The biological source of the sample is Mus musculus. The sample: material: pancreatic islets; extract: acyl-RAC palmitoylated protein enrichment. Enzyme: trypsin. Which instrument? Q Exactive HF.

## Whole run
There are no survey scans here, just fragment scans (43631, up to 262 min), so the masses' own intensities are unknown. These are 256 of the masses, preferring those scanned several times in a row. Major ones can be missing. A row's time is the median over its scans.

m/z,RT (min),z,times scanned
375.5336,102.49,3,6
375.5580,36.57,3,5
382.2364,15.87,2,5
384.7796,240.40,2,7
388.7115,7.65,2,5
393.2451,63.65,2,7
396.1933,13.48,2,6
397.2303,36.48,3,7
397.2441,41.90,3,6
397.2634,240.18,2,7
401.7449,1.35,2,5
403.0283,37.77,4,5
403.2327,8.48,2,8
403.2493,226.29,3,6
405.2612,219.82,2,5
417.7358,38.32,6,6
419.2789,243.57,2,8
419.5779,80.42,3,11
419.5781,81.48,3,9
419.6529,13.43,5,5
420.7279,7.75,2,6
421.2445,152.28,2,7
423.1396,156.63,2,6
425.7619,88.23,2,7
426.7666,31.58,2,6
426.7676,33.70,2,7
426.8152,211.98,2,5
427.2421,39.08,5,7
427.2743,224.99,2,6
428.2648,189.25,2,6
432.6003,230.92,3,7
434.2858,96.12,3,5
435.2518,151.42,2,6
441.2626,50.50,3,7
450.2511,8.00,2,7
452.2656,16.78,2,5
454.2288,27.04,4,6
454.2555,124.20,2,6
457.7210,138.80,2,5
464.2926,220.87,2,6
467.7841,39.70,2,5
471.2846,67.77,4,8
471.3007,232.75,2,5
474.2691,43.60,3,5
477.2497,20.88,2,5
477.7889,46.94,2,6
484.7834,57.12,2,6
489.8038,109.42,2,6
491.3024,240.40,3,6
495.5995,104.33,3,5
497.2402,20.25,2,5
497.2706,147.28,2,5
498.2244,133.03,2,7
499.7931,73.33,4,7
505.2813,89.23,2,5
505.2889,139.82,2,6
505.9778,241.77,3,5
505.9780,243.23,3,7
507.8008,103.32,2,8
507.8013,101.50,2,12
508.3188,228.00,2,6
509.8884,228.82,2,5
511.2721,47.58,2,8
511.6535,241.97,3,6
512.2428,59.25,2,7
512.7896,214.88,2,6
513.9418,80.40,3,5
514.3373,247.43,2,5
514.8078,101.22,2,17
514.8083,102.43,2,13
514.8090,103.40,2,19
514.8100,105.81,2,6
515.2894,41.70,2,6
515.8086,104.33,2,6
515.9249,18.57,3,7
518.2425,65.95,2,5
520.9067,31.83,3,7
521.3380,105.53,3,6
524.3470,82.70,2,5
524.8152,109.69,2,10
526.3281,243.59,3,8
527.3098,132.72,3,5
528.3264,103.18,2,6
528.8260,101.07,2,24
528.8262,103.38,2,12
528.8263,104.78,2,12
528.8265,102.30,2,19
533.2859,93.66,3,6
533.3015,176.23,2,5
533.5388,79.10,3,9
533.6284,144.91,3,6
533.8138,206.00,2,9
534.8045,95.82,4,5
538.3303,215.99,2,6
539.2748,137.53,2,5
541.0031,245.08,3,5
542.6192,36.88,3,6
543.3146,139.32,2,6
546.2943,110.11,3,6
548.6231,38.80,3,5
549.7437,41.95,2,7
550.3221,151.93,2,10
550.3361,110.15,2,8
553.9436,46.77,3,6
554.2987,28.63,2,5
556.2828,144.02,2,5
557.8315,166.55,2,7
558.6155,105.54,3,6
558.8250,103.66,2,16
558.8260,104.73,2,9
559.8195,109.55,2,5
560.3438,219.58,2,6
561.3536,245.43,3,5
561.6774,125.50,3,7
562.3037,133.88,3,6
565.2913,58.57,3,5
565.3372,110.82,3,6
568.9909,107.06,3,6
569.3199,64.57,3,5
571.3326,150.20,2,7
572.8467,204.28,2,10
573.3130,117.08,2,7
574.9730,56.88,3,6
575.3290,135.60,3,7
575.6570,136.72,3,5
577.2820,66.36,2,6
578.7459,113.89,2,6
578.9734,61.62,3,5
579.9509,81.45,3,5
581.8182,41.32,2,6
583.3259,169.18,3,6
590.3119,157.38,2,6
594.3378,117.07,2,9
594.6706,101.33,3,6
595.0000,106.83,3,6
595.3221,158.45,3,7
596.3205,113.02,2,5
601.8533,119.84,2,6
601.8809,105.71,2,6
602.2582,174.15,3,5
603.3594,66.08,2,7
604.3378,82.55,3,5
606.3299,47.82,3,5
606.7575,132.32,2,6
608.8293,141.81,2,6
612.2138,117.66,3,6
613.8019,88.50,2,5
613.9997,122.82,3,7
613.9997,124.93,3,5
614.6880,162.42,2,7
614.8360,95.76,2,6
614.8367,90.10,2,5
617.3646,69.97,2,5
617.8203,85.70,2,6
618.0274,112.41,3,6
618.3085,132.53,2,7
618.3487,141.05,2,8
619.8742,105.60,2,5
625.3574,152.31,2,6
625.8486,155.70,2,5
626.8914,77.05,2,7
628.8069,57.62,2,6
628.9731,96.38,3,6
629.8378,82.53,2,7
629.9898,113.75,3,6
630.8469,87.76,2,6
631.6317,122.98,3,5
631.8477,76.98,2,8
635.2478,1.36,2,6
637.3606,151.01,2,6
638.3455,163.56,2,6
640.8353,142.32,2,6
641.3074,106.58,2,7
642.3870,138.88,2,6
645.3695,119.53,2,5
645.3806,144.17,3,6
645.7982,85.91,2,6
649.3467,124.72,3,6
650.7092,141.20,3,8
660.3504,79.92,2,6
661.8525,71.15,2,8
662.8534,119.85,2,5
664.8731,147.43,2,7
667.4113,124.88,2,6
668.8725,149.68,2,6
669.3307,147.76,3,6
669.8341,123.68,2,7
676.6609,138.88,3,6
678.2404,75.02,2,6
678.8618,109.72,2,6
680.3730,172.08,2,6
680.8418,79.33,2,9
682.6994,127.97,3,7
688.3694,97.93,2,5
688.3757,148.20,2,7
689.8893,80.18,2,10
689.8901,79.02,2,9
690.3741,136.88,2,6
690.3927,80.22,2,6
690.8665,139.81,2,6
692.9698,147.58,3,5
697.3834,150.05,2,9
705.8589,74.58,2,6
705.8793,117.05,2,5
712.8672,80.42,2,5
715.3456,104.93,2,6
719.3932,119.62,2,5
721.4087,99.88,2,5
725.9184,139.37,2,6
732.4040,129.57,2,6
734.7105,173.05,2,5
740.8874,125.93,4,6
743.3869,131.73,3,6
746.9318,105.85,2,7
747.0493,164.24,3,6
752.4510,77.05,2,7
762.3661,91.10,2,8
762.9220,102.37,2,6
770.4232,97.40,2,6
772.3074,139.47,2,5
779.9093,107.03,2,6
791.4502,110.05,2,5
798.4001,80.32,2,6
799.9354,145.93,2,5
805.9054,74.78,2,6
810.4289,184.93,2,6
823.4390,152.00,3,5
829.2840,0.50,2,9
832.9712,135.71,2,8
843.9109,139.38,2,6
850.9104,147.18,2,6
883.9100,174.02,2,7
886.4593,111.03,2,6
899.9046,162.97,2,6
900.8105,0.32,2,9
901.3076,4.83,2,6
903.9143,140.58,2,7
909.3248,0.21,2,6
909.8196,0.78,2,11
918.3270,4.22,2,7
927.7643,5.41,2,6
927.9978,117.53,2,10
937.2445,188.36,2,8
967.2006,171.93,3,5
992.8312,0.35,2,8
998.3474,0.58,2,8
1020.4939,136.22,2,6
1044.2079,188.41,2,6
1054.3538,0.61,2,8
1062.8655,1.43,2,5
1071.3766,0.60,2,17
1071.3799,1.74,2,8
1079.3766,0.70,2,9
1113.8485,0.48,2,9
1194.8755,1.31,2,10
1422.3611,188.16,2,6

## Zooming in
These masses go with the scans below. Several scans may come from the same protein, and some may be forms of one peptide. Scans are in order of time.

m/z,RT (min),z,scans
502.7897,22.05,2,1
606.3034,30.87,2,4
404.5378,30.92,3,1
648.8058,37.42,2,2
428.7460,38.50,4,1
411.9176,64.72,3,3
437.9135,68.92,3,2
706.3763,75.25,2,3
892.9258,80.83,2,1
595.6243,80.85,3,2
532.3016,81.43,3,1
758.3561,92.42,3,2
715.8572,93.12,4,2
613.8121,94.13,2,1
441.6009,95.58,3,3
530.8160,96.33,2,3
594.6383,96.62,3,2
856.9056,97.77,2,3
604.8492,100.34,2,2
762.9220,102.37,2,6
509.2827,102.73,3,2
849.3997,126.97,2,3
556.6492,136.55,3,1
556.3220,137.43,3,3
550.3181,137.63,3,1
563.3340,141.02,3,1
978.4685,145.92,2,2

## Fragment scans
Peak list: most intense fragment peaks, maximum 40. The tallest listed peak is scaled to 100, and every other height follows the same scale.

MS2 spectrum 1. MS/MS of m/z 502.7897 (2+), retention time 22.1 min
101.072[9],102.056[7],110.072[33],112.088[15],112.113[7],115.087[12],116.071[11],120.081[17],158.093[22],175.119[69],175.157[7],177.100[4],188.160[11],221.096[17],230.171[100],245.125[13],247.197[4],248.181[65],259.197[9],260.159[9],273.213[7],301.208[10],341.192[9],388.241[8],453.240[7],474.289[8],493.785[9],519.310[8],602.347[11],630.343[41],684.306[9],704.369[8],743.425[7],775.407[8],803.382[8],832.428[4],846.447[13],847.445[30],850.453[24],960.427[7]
Interpreted peaks: 101.07 (Q immonium) | 112.09 (R-NH3 immonium) | 158.09 (y1-NH3) | 175.12 (y1) | 230.17 (whole tag) | 245.13 (y2-NH3) | 273.21 (a1) | 301.21 (b1) | 388.24 (b2) | 474.29 (a3) | 493.79 (precursor-H2O 2+) | 602.35 (a4) | 630.34 (b4) | 704.37 (y6) | 743.43 (b5)
Putative peptide: [TMT6plex]-ASNQISR (fair, 70%)
From: Lysosomal enzyme trafficking factor (Lyset, Q8BH26), if the peptide is right

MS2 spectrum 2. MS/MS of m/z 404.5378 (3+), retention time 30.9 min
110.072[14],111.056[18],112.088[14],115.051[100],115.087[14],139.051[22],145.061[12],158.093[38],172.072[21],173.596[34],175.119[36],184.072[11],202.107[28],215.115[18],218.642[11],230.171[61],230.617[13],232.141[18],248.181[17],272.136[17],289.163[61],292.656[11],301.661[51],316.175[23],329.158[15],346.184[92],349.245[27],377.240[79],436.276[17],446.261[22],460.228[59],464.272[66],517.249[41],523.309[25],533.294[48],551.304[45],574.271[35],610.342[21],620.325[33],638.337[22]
Interpreted peaks: 112.09 (R-NH3 immonium) | 115.05 (GG internal) | 145.06 (SG internal) | 158.09 (y1-NH3) | 172.07 (GGG internal) | 173.60 (y4 2+) | 175.12 (y1) | 202.11 (y5 2+) | 215.12 (y2-NH3) | 230.17 (whole tag) | 230.62 (y6 2+) | 232.14 (y2) | 272.14 (y3-NH3) | 289.16 (y3) | 329.16 (y4-NH3) | 346.18 (y4) | 349.25 (a1) | 377.24 (b1) | 436.28 (a2) | 446.26 (b2-H2O) | 460.23 (y6) | 464.27 (b2) | 517.25 (y7) | 523.31 (a3) | 533.29 (b3-H2O) | 551.30 (b3) | 574.27 (y8) | 610.34 (a4) | 620.33 (b4-H2O) | 638.34 (b4)
Putative peptide: [TMT6plex]-FSSSGGGGGGGR (firm, 99%)

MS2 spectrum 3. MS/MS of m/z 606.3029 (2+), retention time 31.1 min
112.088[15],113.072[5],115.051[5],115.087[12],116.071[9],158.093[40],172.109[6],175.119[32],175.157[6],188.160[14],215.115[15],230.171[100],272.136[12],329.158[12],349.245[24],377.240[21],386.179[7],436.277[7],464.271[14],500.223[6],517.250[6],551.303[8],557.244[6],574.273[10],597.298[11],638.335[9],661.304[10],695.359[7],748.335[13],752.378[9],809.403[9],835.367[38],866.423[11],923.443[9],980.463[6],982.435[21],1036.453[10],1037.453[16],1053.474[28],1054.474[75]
The same neutral mass as scan 2, at another charge and at about the same time. The peaks in common include that scan's b1, b2, b3, b4, y1, y7 and y8.
Interpreted peaks: 112.09 (R-NH3 immonium) | 115.05 (GG internal) | 158.09 (y1-NH3) | 175.12 (y1) | 215.12 (y2-NH3) | 230.17 (whole tag) | 272.14 (y3-NH3) | 329.16 (y4-NH3) | 349.25 (a1) | 377.24 (b1) | 386.18 (y5-NH3) | 436.28 (a2) | 464.27 (b2) | 500.22 (y7-NH3) | 517.25 (y7) | 551.30 (b3) | 557.24 (y8-NH3) | 574.27 (y8) | 597.30 (precursor-H2O 2+) | 638.34 (b4) | 661.30 (y9) | 695.36 (b5) | 748.34 (y10) | 752.38 (b6) | 809.40 (b7) | 835.37 (y11) | 866.42 (b8) | 923.44 (b9) | 980.46 (b10)
Putative peptide: [TMT6plex]-FSSSGGGGGGGR (firm, 99%)

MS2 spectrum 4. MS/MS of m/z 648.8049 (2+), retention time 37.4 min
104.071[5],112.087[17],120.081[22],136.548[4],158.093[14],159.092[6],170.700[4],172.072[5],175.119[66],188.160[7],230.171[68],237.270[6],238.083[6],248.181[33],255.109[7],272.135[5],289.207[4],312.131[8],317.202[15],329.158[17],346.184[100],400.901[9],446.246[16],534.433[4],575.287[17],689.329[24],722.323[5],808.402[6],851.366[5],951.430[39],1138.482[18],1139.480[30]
Interpreted peaks: 112.09 (R-NH3 immonium) | 120.08 (F immonium) | 158.09 (y1-NH3) | 172.07 (GN internal) | 175.12 (y1) | 230.17 (whole tag) | 272.14 (y2-NH3) | 289.21 (a1) | 317.20 (b1) | 329.16 (y3-NH3) | 346.18 (y3) | 446.25 (b2) | 575.29 (b3) | 689.33 (b4) | 722.32 (y6) | 851.37 (y7) | 951.43 (b6)
Putative peptide: [TMT6plex]-SEENFDGNR (firm, 99%)
From: Carboxypeptidase B (Cpb1, B2RS76)

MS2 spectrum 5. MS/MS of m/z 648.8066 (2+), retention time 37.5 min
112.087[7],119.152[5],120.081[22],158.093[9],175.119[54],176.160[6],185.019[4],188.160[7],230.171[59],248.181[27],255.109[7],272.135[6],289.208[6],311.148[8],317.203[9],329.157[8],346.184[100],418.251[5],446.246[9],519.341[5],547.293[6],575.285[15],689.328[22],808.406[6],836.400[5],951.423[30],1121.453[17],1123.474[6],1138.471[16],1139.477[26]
The same precursor as scan 4 and at about the same time. The peaks in common include that scan's b1, b2, b3, b4, b6, y1 and y3.
Interpreted peaks: 112.09 (R-NH3 immonium) | 120.08 (F immonium) | 158.09 (y1-NH3) | 175.12 (y1) | 230.17 (whole tag) | 272.14 (y2-NH3) | 289.21 (a1) | 317.20 (b1) | 329.16 (y3-NH3) | 346.18 (y3) | 418.25 (a2) | 446.25 (b2) | 547.29 (a3) | 575.29 (b3) | 689.33 (b4) | 808.41 (a5) | 836.40 (b5) | 951.42 (b6)
Putative peptide: [TMT6plex]-SEENFDGNR (firm, 99%)
From: Carboxypeptidase B (Cpb1, B2RS76)

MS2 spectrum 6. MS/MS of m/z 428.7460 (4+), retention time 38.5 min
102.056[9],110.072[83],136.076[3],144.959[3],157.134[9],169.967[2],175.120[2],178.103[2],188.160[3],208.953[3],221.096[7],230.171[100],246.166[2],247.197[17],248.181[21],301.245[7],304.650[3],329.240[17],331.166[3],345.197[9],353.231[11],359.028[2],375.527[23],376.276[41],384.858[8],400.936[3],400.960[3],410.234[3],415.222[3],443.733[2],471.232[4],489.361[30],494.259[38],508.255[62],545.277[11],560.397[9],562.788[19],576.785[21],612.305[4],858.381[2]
Interpreted peaks: 102.06 (E immonium) | 110.07 (H immonium) | 230.17 (whole tag) | 345.20 (b1) | 376.28 (y1) | 384.86 (b8 3+) | 415.22 (b5 2+) | 443.73 (b6 2+) | 471.23 (EQRG internal) | 489.36 (y2) | 508.26 (b7 2+) | 545.28 (b3) | 560.40 (y3) | 576.79 (b8 2+) | 612.31 (b9 2+)
Putative peptide: [TMT6plex]-DAEQRGEHAIK[TMT6plex] (tentative, 50%); alternatively [TMT6plex]-DAEQRGEHALK[TMT6plex] (tentative, 50%)

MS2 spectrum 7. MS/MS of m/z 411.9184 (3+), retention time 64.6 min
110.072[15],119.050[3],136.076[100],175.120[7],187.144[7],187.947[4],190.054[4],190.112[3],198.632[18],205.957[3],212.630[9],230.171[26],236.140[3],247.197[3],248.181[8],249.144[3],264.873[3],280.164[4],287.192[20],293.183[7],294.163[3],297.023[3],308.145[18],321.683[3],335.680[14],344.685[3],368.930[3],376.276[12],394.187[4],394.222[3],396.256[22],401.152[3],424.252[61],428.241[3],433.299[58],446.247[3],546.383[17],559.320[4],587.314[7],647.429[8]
Interpreted peaks: 110.07 (H immonium) | 136.08 (Y immonium) | 212.63 (b2 2+) | 230.17 (whole tag) | 287.19 (b1) | 294.16 (b3 2+) | 335.68 (b4-H2O 2+) | 344.69 (b4 2+) | 376.28 (y1) | 396.26 (a2) | 424.25 (b2) | 433.30 (y2) | 546.38 (y3) | 559.32 (a3) | 587.31 (b3) | 647.43 (y4)
Putative peptide: [TMT6plex]-GHYTIGK[TMT6plex] (firm, 99%)
From: Tubulin alpha-1A chain (Tuba1a, P68369) (or a close relative)

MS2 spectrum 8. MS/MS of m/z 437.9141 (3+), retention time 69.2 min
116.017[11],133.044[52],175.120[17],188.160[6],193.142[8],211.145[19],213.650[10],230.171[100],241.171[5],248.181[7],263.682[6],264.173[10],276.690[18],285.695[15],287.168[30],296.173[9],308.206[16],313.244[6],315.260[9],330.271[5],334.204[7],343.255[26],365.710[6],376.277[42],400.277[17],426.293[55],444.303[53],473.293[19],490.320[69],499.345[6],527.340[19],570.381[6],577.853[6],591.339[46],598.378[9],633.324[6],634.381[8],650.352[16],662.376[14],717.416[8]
Interpreted peaks: 133.04 (C(cam) immonium) | 230.17 (whole tag) | 315.26 (a1) | 343.26 (b1) | 376.28 (y1) | 426.29 (b2-H2O) | 444.30 (b2) | 473.29 (y2-NH3) | 490.32 (y2) | 527.34 (b3-CH4SO) | 591.34 (b3) | 598.38 (b4-CH4SO) | 633.32 (y3-NH3) | 634.38 (a4) | 650.35 (y3) | 662.38 (b4)
Putative peptide: [TMT6plex]-LTM[Oxidation]AC[Carbamidomethyl]NK[TMT6plex] (firm, 99%)

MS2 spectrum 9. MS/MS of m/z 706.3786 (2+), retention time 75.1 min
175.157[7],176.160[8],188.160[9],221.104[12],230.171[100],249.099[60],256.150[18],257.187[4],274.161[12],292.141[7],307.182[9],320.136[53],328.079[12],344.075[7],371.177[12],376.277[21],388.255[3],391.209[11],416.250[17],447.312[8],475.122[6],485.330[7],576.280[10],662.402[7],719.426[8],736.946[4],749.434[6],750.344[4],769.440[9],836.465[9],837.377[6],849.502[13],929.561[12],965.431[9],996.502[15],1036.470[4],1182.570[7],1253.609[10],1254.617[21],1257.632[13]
Interpreted peaks: 230.17 (whole tag) | 376.28 (y1) | 388.26 (a1) | 416.25 (b1) | 447.31 (y2) | 576.28 (b2) | 662.40 (y4) | 749.43 (y5) | 750.34 (b4) | 836.47 (y6) | 837.38 (b5) | 965.43 (b6) | 996.50 (y7) | 1036.47 (b7)
Putative peptide: [TMT6plex]-WC[Carbamidomethyl]SSSQAK[TMT6plex] (firm, 99%)
From: Protein FAM151A (Fam151a, Q8QZW3)

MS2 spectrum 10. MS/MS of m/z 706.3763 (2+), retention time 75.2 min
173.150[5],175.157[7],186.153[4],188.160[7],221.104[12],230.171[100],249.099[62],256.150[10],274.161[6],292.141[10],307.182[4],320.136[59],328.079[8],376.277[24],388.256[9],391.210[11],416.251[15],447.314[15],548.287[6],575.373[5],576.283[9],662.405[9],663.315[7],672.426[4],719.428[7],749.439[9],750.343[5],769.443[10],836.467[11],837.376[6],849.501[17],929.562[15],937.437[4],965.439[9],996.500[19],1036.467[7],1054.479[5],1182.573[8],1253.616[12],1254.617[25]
The same precursor as scan 9 and at about the same time. The peaks in common include scan 9's b6, b7, y1, y2, y4, y5, y6 and y7.
Interpreted peaks: 230.17 (whole tag) | 376.28 (y1) | 388.26 (a1) | 416.25 (b1) | 447.31 (y2) | 548.29 (a2) | 575.37 (y3) | 576.28 (b2) | 662.41 (y4) | 663.32 (b3) | 749.44 (y5) | 750.34 (b4) | 836.47 (y6) | 837.38 (b5) | 937.44 (a6) | 965.44 (b6) | 996.50 (y7) | 1036.47 (b7)
Putative peptide: [TMT6plex]-WC[Carbamidomethyl]SSSQAK[TMT6plex] (firm, 99%)
From: Protein FAM151A (Fam151a, Q8QZW3)

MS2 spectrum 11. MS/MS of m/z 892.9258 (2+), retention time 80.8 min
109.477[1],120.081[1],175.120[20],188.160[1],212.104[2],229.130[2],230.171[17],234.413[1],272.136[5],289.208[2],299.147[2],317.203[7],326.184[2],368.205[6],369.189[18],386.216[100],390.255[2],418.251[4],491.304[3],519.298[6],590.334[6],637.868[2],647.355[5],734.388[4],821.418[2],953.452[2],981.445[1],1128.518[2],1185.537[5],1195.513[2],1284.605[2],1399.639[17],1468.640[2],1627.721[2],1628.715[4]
Interpreted peaks: 120.08 (F immonium) | 175.12 (y1) | 212.10 (PN internal) | 230.17 (whole tag) | 272.14 (y2-NH3) | 289.21 (a1) | 317.20 (b1) | 368.21 (y3-H2O) | 369.19 (y3-NH3) | 386.22 (y3) | 390.26 (a2) | 418.25 (b2) | 491.30 (a3) | 519.30 (b3) | 590.33 (b4) | 647.36 (b5) | 734.39 (b6) | 821.42 (b7) | 953.45 (a8) | 981.45 (b8) | 1128.52 (b9) | 1185.54 (b10) | 1195.51 (y11) | 1284.61 (b11) | 1399.64 (b12) | 1468.64 (y14)
Putative peptide: [TMT6plex]-STTAGSSC[Carbamidomethyl]FGVDPNR (firm, 99%)
From: Carboxypeptidase B (Cpb1, B2RS76)

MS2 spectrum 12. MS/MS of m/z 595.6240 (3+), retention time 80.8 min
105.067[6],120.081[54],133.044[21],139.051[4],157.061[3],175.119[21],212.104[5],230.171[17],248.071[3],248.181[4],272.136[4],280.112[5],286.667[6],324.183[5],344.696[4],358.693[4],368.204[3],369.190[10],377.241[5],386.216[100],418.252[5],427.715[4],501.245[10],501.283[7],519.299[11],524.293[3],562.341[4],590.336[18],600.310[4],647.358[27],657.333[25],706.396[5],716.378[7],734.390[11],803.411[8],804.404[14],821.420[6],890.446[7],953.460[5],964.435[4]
The same neutral mass as scan 11, at another charge and at about the same time. Shared peaks include that scan's b2, b3, b4, b5, b6, b7, y1 and y3.
Interpreted peaks: 120.08 (F immonium) | 133.04 (C(cam) immonium) | 175.12 (y1) | 212.10 (PN internal) | 230.17 (whole tag) | 248.07 (SC[Carbamidomethyl] internal) | 272.14 (y2-NH3) | 368.20 (y3-H2O) | 369.19 (y3-NH3) | 386.22 (y3) | 418.25 (b2) | 501.25 (y4) | 501.28 (b3-H2O) | 519.30 (b3) | 562.34 (a4) | 590.34 (b4) | 600.31 (y5) | 647.36 (b5) | 657.33 (y6) | 706.40 (a6) | 716.38 (b6-H2O) | 734.39 (b6) | 803.41 (b7-H2O) | 804.40 (y7) | 821.42 (b7) | 964.44 (y8)
Putative peptide: [TMT6plex]-STTAGSSC[Carbamidomethyl]FGVDPNR (firm, 99%)
From: Carboxypeptidase B (Cpb1, B2RS76)

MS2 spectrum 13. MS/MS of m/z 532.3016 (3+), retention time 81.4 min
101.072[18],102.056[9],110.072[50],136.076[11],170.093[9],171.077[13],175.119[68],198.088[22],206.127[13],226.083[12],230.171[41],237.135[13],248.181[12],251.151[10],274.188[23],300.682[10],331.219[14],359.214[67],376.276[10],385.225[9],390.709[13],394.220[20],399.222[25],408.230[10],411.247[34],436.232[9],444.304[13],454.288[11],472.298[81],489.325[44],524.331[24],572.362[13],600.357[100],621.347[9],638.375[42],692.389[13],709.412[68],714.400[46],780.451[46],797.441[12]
Interpreted peaks: 101.07 (Q immonium) | 102.06 (E immonium) | 110.07 (H immonium) | 175.12 (y1) | 206.13 (y3 2+) | 230.17 (whole tag) | 237.14 (HV internal) | 251.15 (LH internal) | 274.19 (y2) | 331.22 (a1) | 359.21 (b1) | 394.22 (y3-NH3) | 411.25 (y3) | 436.23 (ANLH internal) | 444.30 (a2) | 454.29 (b2-H2O) | 472.30 (b2) | 524.33 (y4) | 572.36 (a3) | 600.36 (b3) | 621.35 (y5-NH3) | 638.38 (y5) | 692.39 (y6-NH3) | 709.41 (y6) | 714.40 (b4) | 780.45 (y7) | 797.44 (b5-H2O)
Putative peptide: [TMT6plex]-ELQNTAANLHVR (firm, 99%)
From: Secretory carrier-associated membrane protein 2 (Scamp2, Q9ERN0)

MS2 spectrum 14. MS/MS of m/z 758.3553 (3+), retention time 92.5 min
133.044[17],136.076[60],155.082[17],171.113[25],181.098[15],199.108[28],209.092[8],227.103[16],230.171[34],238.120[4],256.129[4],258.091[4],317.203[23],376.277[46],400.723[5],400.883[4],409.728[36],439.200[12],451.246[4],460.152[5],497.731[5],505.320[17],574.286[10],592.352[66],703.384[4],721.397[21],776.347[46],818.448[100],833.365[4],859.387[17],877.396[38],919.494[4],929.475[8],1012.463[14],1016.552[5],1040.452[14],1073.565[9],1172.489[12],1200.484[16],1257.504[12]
Interpreted peaks: 133.04 (C(cam) immonium) | 136.08 (Y immonium) | 155.08 (GP internal) | 171.11 (PT-CO internal) | 181.10 (PT-H2O internal) | 199.11 (PT internal) | 209.09 (PE-H2O internal) | 227.10 (PE internal) | 230.17 (whole tag) | 238.12 (GPT-H2O internal) | 256.13 (GPT internal) | 258.09 (PC[Carbamidomethyl] internal) | 317.20 (b1) | 376.28 (y1) | 400.72 (y5-H2O 2+) | 409.73 (y5 2+) | 451.25 (y6-H2O 2+) | 460.15 (PC[Carbamidomethyl]SD internal) | 505.32 (y2) | 574.29 (b3) | 592.35 (y3) | 703.38 (y4-H2O) | 721.40 (y4) | 776.35 (b5) | 818.45 (y5) | 859.39 (b6-H2O) | 877.40 (b6) | 919.49 (y6) | 1012.46 (a7) | 1016.55 (y7) | 1040.45 (b7) | 1073.57 (y8) | 1172.49 (a8) | 1200.48 (b8) | 1257.50 (b9)
Putative peptide: [TMT6plex]-SPC[Carbamidomethyl]SDTYC[Carbamidomethyl]GPTPESEK[TMT6plex] (firm, 99%)
From: Carboxypeptidase B (Cpb1, B2RS76)

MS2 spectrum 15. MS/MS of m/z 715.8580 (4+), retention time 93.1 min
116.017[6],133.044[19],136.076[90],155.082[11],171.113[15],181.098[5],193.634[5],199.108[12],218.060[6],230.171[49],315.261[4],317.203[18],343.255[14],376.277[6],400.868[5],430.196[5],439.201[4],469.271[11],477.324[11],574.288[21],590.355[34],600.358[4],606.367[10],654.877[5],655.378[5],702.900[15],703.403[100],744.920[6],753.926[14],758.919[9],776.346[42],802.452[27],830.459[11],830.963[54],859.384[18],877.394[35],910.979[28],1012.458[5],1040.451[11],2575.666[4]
Against scan 14, this peptide measures about 587.36 Da heavier. Recurring here: that scan's b1, b3, b5, b6, b7 and y1. Shifted by that mass, divided by the ion's charge: that scan's y5 2+ to 703.40 (y8 2+ here).
Interpreted peaks: 133.04 (C(cam) immonium) | 136.08 (Y immonium) | 155.08 (GP internal) | 171.11 (PT-CO internal) | 181.10 (PT-H2O internal) | 199.11 (PT internal) | 218.06 (C[Carbamidomethyl]G internal) | 230.17 (whole tag) | 317.20 (b1) | 376.28 (y1) | 469.27 (y8 3+) | 477.32 (y2) | 574.29 (b3) | 590.36 (y6 2+) | 606.37 (y3) | 654.88 (y7 2+) | 655.38 (y7 2+ isotope) | 703.40 (y8 2+) | 744.92 (y9-H2O 2+) | 753.93 (y9 2+) | 776.35 (b5) | 802.45 (y10 2+) | 830.96 (y11 2+) | 859.38 (b6-H2O) | 877.39 (b6) | 910.98 (y12 2+) | 1012.46 (a7) | 1040.45 (b7)
Putative peptide: [TMT6plex]-SPC[Carbamidomethyl]SDTYC[Carbamidomethyl]GPTPESEK[TMT6plex]ETK[TMT6plex] (firm, 99%)
From: Carboxypeptidase B (Cpb1, B2RS76)

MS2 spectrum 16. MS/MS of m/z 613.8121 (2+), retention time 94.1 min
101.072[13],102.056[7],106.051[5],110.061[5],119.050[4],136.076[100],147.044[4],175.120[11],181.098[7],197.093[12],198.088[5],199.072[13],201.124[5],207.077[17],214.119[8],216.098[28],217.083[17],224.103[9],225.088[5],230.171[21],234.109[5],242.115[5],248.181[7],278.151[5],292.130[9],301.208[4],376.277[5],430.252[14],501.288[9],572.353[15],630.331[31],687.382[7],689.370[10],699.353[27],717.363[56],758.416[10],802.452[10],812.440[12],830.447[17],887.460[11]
Interpreted peaks: 101.07 (Q immonium) | 102.06 (E immonium) | 106.05 (y1) | 136.08 (Y immonium) | 201.12 (SL internal) | 216.10 (y2-H2O) | 217.08 (y2-NH3) | 230.17 (whole tag) | 234.11 (y2) | 292.13 (YQ internal) | 301.21 (b1) | 430.25 (b2) | 501.29 (b3) | 630.33 (b4) | 689.37 (a5) | 699.35 (b5-H2O) | 717.36 (b5) | 802.45 (a6) | 812.44 (b6-H2O) | 830.45 (b6)
Putative peptide: [TMT6plex]-AEAESLYQS (firm, 99%)

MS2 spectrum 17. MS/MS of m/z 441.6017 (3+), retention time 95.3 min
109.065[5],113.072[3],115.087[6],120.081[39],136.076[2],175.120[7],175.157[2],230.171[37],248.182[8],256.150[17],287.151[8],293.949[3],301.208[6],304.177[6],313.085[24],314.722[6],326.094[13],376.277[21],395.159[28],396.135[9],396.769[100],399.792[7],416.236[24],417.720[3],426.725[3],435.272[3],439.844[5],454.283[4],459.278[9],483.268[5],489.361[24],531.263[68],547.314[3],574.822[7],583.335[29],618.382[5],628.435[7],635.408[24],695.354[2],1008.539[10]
Interpreted peaks: 120.08 (F immonium) | 230.17 (whole tag) | 301.21 (b1) | 304.18 (FR internal) | 314.72 (y3-NH3 2+) | 376.28 (y1) | 396.77 (y4 2+) | 416.24 (b2) | 417.72 (b5 2+) | 454.28 (y5 2+) | 489.36 (y2) | 531.26 (b3) | 628.44 (y3-NH3)
Putative peptide: [TMT6plex]-ADDFRLK[TMT6plex] (good, 95%)

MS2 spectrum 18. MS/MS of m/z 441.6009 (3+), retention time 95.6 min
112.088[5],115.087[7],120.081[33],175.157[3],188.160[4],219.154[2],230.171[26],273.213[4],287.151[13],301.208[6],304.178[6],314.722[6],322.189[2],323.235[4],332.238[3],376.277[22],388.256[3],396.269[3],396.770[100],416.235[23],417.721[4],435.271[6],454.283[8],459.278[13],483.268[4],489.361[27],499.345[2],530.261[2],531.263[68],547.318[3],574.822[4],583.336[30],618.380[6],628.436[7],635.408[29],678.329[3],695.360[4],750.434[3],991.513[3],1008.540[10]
The same precursor as scan 17 and at about the same time. Recurring here: that scan's b1, b2, b3, b5 2+, y1, y2, y4 2+ and y5 2+.
Interpreted peaks: 112.09 (R-NH3 immonium) | 120.08 (F immonium) | 230.17 (whole tag) | 273.21 (a1) | 301.21 (b1) | 304.18 (FR internal) | 314.72 (y3-NH3 2+) | 323.24 (y3 2+) | 376.28 (y1) | 388.26 (y4-NH3 2+) | 396.77 (y4 2+) | 416.24 (b2) | 417.72 (b5 2+) | 454.28 (y5 2+) | 489.36 (y2) | 531.26 (b3) | 628.44 (y3-NH3) | 678.33 (b4)
Putative peptide: [TMT6plex]-ADDFRLK[TMT6plex] (firm, 98%)

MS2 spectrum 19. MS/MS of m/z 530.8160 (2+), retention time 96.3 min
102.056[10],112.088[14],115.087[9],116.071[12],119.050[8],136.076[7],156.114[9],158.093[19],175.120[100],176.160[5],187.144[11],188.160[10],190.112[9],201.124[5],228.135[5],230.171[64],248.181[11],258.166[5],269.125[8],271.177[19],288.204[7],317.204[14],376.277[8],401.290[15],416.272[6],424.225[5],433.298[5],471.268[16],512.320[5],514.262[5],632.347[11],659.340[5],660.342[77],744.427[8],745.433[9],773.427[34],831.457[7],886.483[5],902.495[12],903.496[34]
Interpreted peaks: 102.06 (E immonium) | 112.09 (R-NH3 immonium) | 158.09 (y1-NH3) | 175.12 (y1) | 230.17 (whole tag) | 271.18 (y2-NH3) | 288.20 (y2) | 317.20 (b1) | 401.29 (y3) | 416.27 (b2) | 512.32 (y4-H2O) | 632.35 (a4) | 660.34 (b4) | 744.43 (y6) | 745.43 (a5) | 773.43 (b5)
Putative peptide: [TMT6plex]-SVDEIIR (fair, 65%)
From: Peroxiredoxin-1 (Prdx1, P35700), if the peptide is right

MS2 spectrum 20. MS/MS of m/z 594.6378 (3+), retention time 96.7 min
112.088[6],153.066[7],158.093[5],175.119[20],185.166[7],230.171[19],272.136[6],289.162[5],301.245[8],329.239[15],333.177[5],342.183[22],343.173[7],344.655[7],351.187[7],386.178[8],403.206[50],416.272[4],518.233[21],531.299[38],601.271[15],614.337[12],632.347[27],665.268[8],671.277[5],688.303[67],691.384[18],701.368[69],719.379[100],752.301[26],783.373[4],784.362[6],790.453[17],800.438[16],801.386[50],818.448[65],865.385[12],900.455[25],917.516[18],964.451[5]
Interpreted peaks: 112.09 (R-NH3 immonium) | 158.09 (y1-NH3) | 175.12 (y1) | 230.17 (whole tag) | 272.14 (y2-NH3) | 289.16 (y2) | 301.25 (a1) | 329.24 (b1) | 386.18 (y3-NH3) | 403.21 (y3) | 416.27 (b2) | 518.23 (y4) | 531.30 (b3) | 601.27 (y5-CH4SO) | 614.34 (b4-H2O) | 632.35 (b4) | 665.27 (y5) | 688.30 (y6-CH4SO) | 691.38 (a5) | 701.37 (b5-H2O) | 719.38 (b5) | 752.30 (y6) | 790.45 (a6) | 800.44 (b6-H2O) | 801.39 (y7-CH4SO) | 818.45 (b6) | 865.39 (y7) | 900.46 (y8-CH4SO) | 917.52 (b7) | 964.45 (y8)
Putative peptide: [TMT6plex]-VSDTSVVLSM[Oxidation]DNNR (firm, 99%)

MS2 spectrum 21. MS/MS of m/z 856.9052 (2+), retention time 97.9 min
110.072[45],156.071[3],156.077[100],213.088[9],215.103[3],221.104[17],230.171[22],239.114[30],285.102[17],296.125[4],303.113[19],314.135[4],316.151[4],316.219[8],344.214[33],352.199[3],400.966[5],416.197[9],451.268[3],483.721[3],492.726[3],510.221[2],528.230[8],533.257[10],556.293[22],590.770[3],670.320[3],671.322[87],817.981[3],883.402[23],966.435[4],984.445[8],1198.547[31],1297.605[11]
Interpreted peaks: 110.07 (H immonium) | 156.08 (y1) | 213.09 (PD internal) | 215.10 (VD internal) | 230.17 (whole tag) | 239.11 (y2-CH4SO) | 285.10 (y2-H2O) | 296.13 (PDT-H2O internal) | 303.11 (y2) | 314.14 (PDT internal) | 316.15 (DTV internal) | 316.22 (a1) | 344.21 (b1) | 352.20 (y3-CH4SO) | 416.20 (y3) | 451.27 (y4-CH4SO) | 528.23 (PDTVD internal) | 556.29 (b3) | 671.32 (b4) | 883.40 (b6) | 966.44 (b7-H2O) | 984.45 (b7) | 1198.55 (b9) | 1297.61 (b10)
Putative peptide: [TMT6plex]-NPDDPDTVDVIM[Oxidation]H (firm, 99%)

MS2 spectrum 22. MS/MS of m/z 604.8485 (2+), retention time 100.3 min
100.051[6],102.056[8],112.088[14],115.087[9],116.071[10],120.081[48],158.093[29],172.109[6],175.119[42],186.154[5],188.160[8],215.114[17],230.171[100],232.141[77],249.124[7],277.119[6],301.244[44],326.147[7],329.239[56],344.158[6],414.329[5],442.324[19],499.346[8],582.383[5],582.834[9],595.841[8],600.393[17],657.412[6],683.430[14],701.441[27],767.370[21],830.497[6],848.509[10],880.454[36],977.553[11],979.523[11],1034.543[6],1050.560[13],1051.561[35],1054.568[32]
Interpreted peaks: 102.06 (E immonium) | 112.09 (R-NH3 immonium) | 120.08 (F immonium) | 158.09 (y1-NH3) | 175.12 (y1) | 215.11 (y2-NH3) | 230.17 (whole tag) | 232.14 (y2) | 249.12 (TF internal) | 277.12 (FE internal) | 301.24 (a1) | 329.24 (b1) | 344.16 (y3-NH3) | 414.33 (a2) | 442.32 (b2) | 499.35 (b3) | 582.38 (b4-H2O) | 595.84 (precursor-H2O 2+) | 600.39 (b4) | 683.43 (b5-H2O) | 701.44 (b5) | 767.37 (y7) | 830.50 (b6-H2O) | 848.51 (b6) | 880.45 (y8) | 977.55 (b7)
Putative peptide: [TMT6plex]-VIGTTFEGR (firm, 99%)
From: Carboxypeptidase B (Cpb1, B2RS76)

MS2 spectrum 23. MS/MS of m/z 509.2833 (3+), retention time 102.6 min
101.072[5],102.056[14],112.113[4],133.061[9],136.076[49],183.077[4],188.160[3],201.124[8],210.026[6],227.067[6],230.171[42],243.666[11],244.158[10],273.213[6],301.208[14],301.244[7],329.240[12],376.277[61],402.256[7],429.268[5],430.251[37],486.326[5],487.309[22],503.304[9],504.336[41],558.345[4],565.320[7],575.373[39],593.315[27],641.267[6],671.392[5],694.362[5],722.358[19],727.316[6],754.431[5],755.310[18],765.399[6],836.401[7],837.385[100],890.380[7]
Interpreted peaks: 102.06 (E immonium) | 136.08 (Y immonium) | 230.17 (whole tag) | 273.21 (a1) | 301.21 (b1) | 376.28 (y1) | 430.25 (b2) | 565.32 (a3) | 593.32 (b3) | 694.36 (a4) | 722.36 (b4)
Putative peptide: [TMT6plex]-AEYEERAAK[TMT6plex] picked at isotope +1 (good, 90%)
From: Protein polybromo-1 (Pbrm1, F8VQD1)

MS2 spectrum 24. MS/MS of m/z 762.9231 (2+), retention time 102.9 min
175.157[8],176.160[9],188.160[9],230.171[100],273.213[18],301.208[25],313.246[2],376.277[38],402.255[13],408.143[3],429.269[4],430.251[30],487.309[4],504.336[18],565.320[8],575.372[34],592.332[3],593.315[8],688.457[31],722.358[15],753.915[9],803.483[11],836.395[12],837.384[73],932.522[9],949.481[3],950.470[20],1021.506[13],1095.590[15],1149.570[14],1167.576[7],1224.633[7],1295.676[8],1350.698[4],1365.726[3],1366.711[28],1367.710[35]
Interpreted peaks: 230.17 (whole tag) | 273.21 (a1) | 301.21 (b1) | 376.28 (y1) | 402.26 (y5 2+) | 430.25 (b2) | 565.32 (a3) | 593.32 (b3) | 722.36 (b4) | 753.92 (precursor-H2O 2+) | 803.48 (y5) | 932.52 (y6) | 1095.59 (y7) | 1149.57 (b8) | 1224.63 (y8)
Putative peptide: [TMT6plex]-AEYEERAAK[TMT6plex] (good, 95%)
From: Protein polybromo-1 (Pbrm1, F8VQD1)

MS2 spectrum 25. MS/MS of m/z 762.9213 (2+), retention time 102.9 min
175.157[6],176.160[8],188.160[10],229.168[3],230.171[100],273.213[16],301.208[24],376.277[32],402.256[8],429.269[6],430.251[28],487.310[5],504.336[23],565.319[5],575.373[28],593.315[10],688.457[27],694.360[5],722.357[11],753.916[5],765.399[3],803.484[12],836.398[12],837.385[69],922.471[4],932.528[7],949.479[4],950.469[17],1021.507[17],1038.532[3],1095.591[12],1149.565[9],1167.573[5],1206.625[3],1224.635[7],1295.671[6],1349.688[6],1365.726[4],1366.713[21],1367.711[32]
The same precursor as scan 24 and at about the same time. Recurring here: that scan's b4, b8, y1, y5, y5 2+, y6, y7 and y8.
Interpreted peaks: 230.17 (whole tag) | 273.21 (a1) | 301.21 (b1) | 376.28 (y1) | 402.26 (y5 2+) | 430.25 (b2) | 565.32 (a3) | 593.32 (b3) | 694.36 (a4) | 722.36 (b4) | 753.92 (precursor-H2O 2+) | 803.48 (y5) | 932.53 (y6) | 1095.59 (y7) | 1149.57 (b8) | 1206.63 (y8-H2O) | 1224.64 (y8)
Putative peptide: [TMT6plex]-AEYEERAAK[TMT6plex] (good, 90%)
From: Protein polybromo-1 (Pbrm1, F8VQD1)

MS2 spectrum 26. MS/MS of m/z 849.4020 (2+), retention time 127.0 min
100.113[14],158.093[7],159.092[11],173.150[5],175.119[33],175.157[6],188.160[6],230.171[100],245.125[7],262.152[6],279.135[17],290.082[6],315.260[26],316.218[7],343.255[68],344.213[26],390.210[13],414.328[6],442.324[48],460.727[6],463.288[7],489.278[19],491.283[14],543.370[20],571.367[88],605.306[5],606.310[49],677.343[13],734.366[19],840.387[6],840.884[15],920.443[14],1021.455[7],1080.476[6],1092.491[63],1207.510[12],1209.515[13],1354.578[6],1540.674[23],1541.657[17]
Interpreted peaks: 158.09 (y1-NH3) | 159.09 (W immonium) | 175.12 (y1) | 230.17 (whole tag) | 245.13 (y2-NH3) | 262.15 (y2) | 290.08 (C[Carbamidomethyl]E internal) | 316.22 (a1) | 344.21 (b1) | 390.21 (y4) | 463.29 (a2) | 489.28 (y5) | 491.28 (b2) | 606.31 (b3) | 677.34 (b4) | 734.37 (b5) | 840.39 (precursor-H2O 2+) | 840.88 (precursor-NH3 2+) | 920.44 (b6) | 1021.46 (y9) | 1080.48 (b7) | 1092.49 (y10) | 1207.51 (y11) | 1209.52 (b8) | 1354.58 (y12)
Putative peptide: [TMT6plex]-NFDAGWC[Carbamidomethyl]EVGASR (firm, 99%)
From: Carboxypeptidase B (Cpb1, B2RS76)

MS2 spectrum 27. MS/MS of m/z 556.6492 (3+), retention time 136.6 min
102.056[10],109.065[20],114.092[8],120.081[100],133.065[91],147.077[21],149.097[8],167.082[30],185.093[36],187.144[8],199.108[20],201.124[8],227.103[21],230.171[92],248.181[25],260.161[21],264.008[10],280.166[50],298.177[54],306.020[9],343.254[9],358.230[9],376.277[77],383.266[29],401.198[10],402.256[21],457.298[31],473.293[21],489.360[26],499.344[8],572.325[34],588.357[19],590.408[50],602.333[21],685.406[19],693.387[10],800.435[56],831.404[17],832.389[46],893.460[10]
Interpreted peaks: 102.06 (E immonium) | 120.08 (F immonium) | 230.17 (whole tag) | 376.28 (y1) | 402.26 (b2) | 473.29 (b3) | 489.36 (y2) | 590.41 (y3) | 602.33 (b4) | 832.39 (b6)
Putative peptide: [TMT6plex]-TAAEN[Deamidated]DFVTLK[TMT6plex] (good, 95%)

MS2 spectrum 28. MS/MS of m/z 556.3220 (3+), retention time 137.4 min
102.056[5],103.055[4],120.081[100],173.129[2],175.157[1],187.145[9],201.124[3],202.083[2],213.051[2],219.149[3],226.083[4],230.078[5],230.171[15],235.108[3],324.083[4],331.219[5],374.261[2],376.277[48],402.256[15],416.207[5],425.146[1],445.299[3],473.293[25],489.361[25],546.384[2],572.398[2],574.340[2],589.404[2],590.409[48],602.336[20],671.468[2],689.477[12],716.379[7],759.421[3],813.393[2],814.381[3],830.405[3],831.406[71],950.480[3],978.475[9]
Compared with scan 27, this peptide measures about 0.98 Da lighter. Shared peaks include that scan's b2, b3, b4, y1, y2 and y3. Shifted by that mass: that scan's b6 to 831.41.
Interpreted peaks: 102.06 (E immonium) | 120.08 (F immonium) | 173.13 (VT-CO internal) | 201.12 (VT internal) | 202.08 (ND-CO internal) | 230.08 (ND internal) | 230.17 (whole tag) | 331.22 (b1) | 374.26 (a2) | 376.28 (y1) | 402.26 (b2) | 445.30 (a3) | 473.29 (b3) | 489.36 (y2) | 572.40 (y3-H2O) | 574.34 (a4) | 590.41 (y3) | 602.34 (b4) | 671.47 (y4-H2O) | 689.48 (y4) | 716.38 (b5) | 813.39 (b6-H2O) | 814.38 (b6-NH3) | 831.41 (b6) | 950.48 (a7) | 978.48 (b7)
Putative peptide: [TMT6plex]-TAAENDFVTLK[TMT6plex] (firm, 99%)

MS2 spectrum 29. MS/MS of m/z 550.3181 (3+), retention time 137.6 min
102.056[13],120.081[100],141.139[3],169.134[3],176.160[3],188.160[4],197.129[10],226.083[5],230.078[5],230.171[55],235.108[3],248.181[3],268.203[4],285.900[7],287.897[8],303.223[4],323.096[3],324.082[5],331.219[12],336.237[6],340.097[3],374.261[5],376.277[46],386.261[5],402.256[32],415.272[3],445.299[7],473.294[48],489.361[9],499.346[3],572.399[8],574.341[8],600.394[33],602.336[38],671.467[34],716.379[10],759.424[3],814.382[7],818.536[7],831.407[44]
Compared with scan 28, this peptide measures about 18.01 Da lighter. Recurring here: scan 28's b1, b2, b3, b4, b5, b6, y1 and y2. Moved by the same mass: that scan's y3 to 572.40, y4 to 671.47.
Interpreted peaks: 102.06 (E immonium) | 120.08 (F immonium) | 169.13 (T[Dehydrated]L-CO internal) | 197.13 (T[Dehydrated]L internal) | 230.08 (ND internal) | 230.17 (whole tag) | 303.22 (a1) | 331.22 (b1) | 336.24 (y4 2+) | 374.26 (a2) | 376.28 (y1) | 402.26 (b2) | 445.30 (a3) | 473.29 (b3) | 489.36 (y2) | 572.40 (y3) | 574.34 (a4) | 602.34 (b4) | 671.47 (y4) | 716.38 (b5) | 814.38 (b6-NH3) | 818.54 (y5) | 831.41 (b6)
Putative peptide: [TMT6plex]-TAAENDFVT[Dehydrated]LK[TMT6plex] (good, 90%)

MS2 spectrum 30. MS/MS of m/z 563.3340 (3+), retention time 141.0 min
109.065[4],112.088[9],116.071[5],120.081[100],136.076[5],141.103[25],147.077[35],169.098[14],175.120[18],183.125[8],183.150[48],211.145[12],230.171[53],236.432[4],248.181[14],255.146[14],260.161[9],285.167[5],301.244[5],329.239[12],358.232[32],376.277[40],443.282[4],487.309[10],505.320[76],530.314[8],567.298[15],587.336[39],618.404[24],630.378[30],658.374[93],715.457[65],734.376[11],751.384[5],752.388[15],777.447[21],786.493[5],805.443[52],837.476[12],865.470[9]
Interpreted peaks: 120.08 (F immonium) | 141.10 (PA-CO internal) | 169.10 (PA internal) | 183.15 (PI-CO internal) | 211.15 (PI internal) | 230.17 (whole tag) | 301.24 (a1) | 329.24 (b1) | 358.23 (y4 2+) | 376.28 (y1) | 443.28 (b2) | 487.31 (y2-H2O) | 505.32 (y2) | 530.31 (b3) | 587.34 (b4) | 618.40 (y3) | 630.38 (a5) | 658.37 (b5) | 715.46 (y4) | 777.45 (a6) | 786.49 (y5) | 805.44 (b6)
Putative peptide: [TMT6plex]-VNSGAFPAPIEK[TMT6plex] (firm, 99%)

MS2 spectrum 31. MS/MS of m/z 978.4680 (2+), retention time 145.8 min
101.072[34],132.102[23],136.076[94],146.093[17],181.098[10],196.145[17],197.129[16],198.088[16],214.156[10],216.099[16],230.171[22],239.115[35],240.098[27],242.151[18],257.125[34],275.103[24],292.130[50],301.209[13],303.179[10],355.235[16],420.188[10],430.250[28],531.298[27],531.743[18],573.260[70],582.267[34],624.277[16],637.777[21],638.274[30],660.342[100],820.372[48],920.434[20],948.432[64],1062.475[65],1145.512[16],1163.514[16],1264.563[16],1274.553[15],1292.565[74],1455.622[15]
Interpreted peaks: 101.07 (Q immonium) | 132.10 (y1) | 136.08 (Y immonium) | 198.09 (NT-H2O internal) | 214.16 (QL-CO internal) | 216.10 (NT internal) | 230.17 (whole tag) | 242.15 (QL internal) | 257.13 (QQ internal) | 292.13 (YQ internal) | 301.21 (b1) | 355.24 (y3-H2O) | 420.19 (YQQ internal) | 430.25 (b2) | 531.30 (b3) | 660.34 (b4) | 820.37 (b5) | 920.43 (a6) | 948.43 (b6) | 1062.48 (b7) | 1145.51 (b8-H2O) | 1163.51 (b8) | 1264.56 (a9) | 1274.55 (b9-H2O) | 1292.57 (b9) | 1455.62 (b10)
Putative peptide: [TMT6plex]-AETEC[Carbamidomethyl]QNTEYQQLL (firm, 99%)

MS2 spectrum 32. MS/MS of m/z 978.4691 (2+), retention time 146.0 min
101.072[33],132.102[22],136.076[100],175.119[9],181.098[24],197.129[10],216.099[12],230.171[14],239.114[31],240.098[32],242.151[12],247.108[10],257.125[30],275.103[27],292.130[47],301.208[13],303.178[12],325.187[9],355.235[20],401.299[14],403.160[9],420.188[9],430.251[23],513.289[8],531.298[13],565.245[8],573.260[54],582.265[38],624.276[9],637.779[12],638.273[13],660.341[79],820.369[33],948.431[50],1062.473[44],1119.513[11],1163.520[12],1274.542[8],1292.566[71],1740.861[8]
Same precursor as scan 31 and at about the same time. Recurring here: that scan's b3, b4, b5, b6, b7, b8, b9 and y1.
Interpreted peaks: 101.07 (Q immonium) | 132.10 (y1) | 136.08 (Y immonium) | 216.10 (NT internal) | 230.17 (whole tag) | 242.15 (QL internal) | 257.13 (QQ internal) | 292.13 (YQ internal) | 301.21 (b1) | 355.24 (y3-H2O) | 420.19 (YQQ internal) | 430.25 (b2) | 513.29 (b3-H2O) | 531.30 (b3) | 660.34 (b4) | 820.37 (b5) | 948.43 (b6) | 1062.47 (b7) | 1163.52 (b8) | 1292.57 (b9)
Putative peptide: [TMT6plex]-AETEC[Carbamidomethyl]QNTEYQQLL (firm, 99%)

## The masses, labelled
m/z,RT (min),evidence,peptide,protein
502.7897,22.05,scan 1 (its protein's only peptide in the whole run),[TMT6plex]-ASNQISR (uncertain),"Lyset, if the peptide is right (rests on one peptide)"
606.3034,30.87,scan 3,[TMT6plex]-FSSSGGGGGGGR,-
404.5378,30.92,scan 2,[TMT6plex]-FSSSGGGGGGGR,-
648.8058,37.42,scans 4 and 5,[TMT6plex]-SEENFDGNR,Cpb1
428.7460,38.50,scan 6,[TMT6plex]-DAEQRGEHAIK[TMT6plex] (I or L uncertain),-
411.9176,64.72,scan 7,[TMT6plex]-GHYTIGK[TMT6plex],Tuba1a (or a close relative)
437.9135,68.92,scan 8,[TMT6plex]-LTM[Oxidation]AC[Carbamidomethyl]NK[TMT6plex],-
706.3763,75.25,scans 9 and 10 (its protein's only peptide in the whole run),[TMT6plex]-WC[Carbamidomethyl]SSSQAK[TMT6plex],Fam151a (rests on one peptide)
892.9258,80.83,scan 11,[TMT6plex]-STTAGSSC[Carbamidomethyl]FGVDPNR,Cpb1
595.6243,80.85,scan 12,[TMT6plex]-STTAGSSC[Carbamidomethyl]FGVDPNR,Cpb1
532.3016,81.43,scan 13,[TMT6plex]-ELQNTAANLHVR,Scamp2
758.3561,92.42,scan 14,[TMT6plex]-SPC[Carbamidomethyl]SDTYC[Carbamidomethyl]GPTPESEK[TMT6plex],Cpb1
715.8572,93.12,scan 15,[TMT6plex]-SPC[Carbamidomethyl]SDTYC[Carbamidomethyl]GPTPESEK[TMT6plex]ETK[TMT6plex],Cpb1
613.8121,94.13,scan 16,[TMT6plex]-AEAESLYQS,-
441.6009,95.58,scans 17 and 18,[TMT6plex]-ADDFRLK[TMT6plex],-
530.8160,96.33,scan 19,[TMT6plex]-SVDEIIR (uncertain),"Prdx1, if the peptide is right"
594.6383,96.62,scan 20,[TMT6plex]-VSDTSVVLSM[Oxidation]DNNR,-
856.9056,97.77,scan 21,[TMT6plex]-NPDDPDTVDVIM[Oxidation]H,-
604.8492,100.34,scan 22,[TMT6plex]-VIGTTFEGR,Cpb1
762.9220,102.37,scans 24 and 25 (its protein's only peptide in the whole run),[TMT6plex]-AEYEERAAK[TMT6plex],Pbrm1 (rests on one peptide)
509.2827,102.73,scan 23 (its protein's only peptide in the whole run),[TMT6plex]-AEYEERAAK[TMT6plex] picked at isotope +1,Pbrm1 (rests on one peptide)
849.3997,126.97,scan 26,[TMT6plex]-NFDAGWC[Carbamidomethyl]EVGASR,Cpb1
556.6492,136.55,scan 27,[TMT6plex]-TAAEN[Deamidated]DFVTLK[TMT6plex],-
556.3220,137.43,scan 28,[TMT6plex]-TAAENDFVTLK[TMT6plex],-
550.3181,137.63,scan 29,[TMT6plex]-TAAENDFVT[Dehydrated]LK[TMT6plex],-
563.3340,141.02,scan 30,[TMT6plex]-VNSGAFPAPIEK[TMT6plex],-
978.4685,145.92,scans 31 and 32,[TMT6plex]-AETEC[Carbamidomethyl]QNTEYQQLL,-

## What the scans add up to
- Scans 4, 5, 11, 12, 14, 15, 22 and 26: 6 peptides of Carboxypeptidase B (Cpb1, B2RS76). These scans cover residues 16-24, 142-150 and 236-282 of its 415 residues.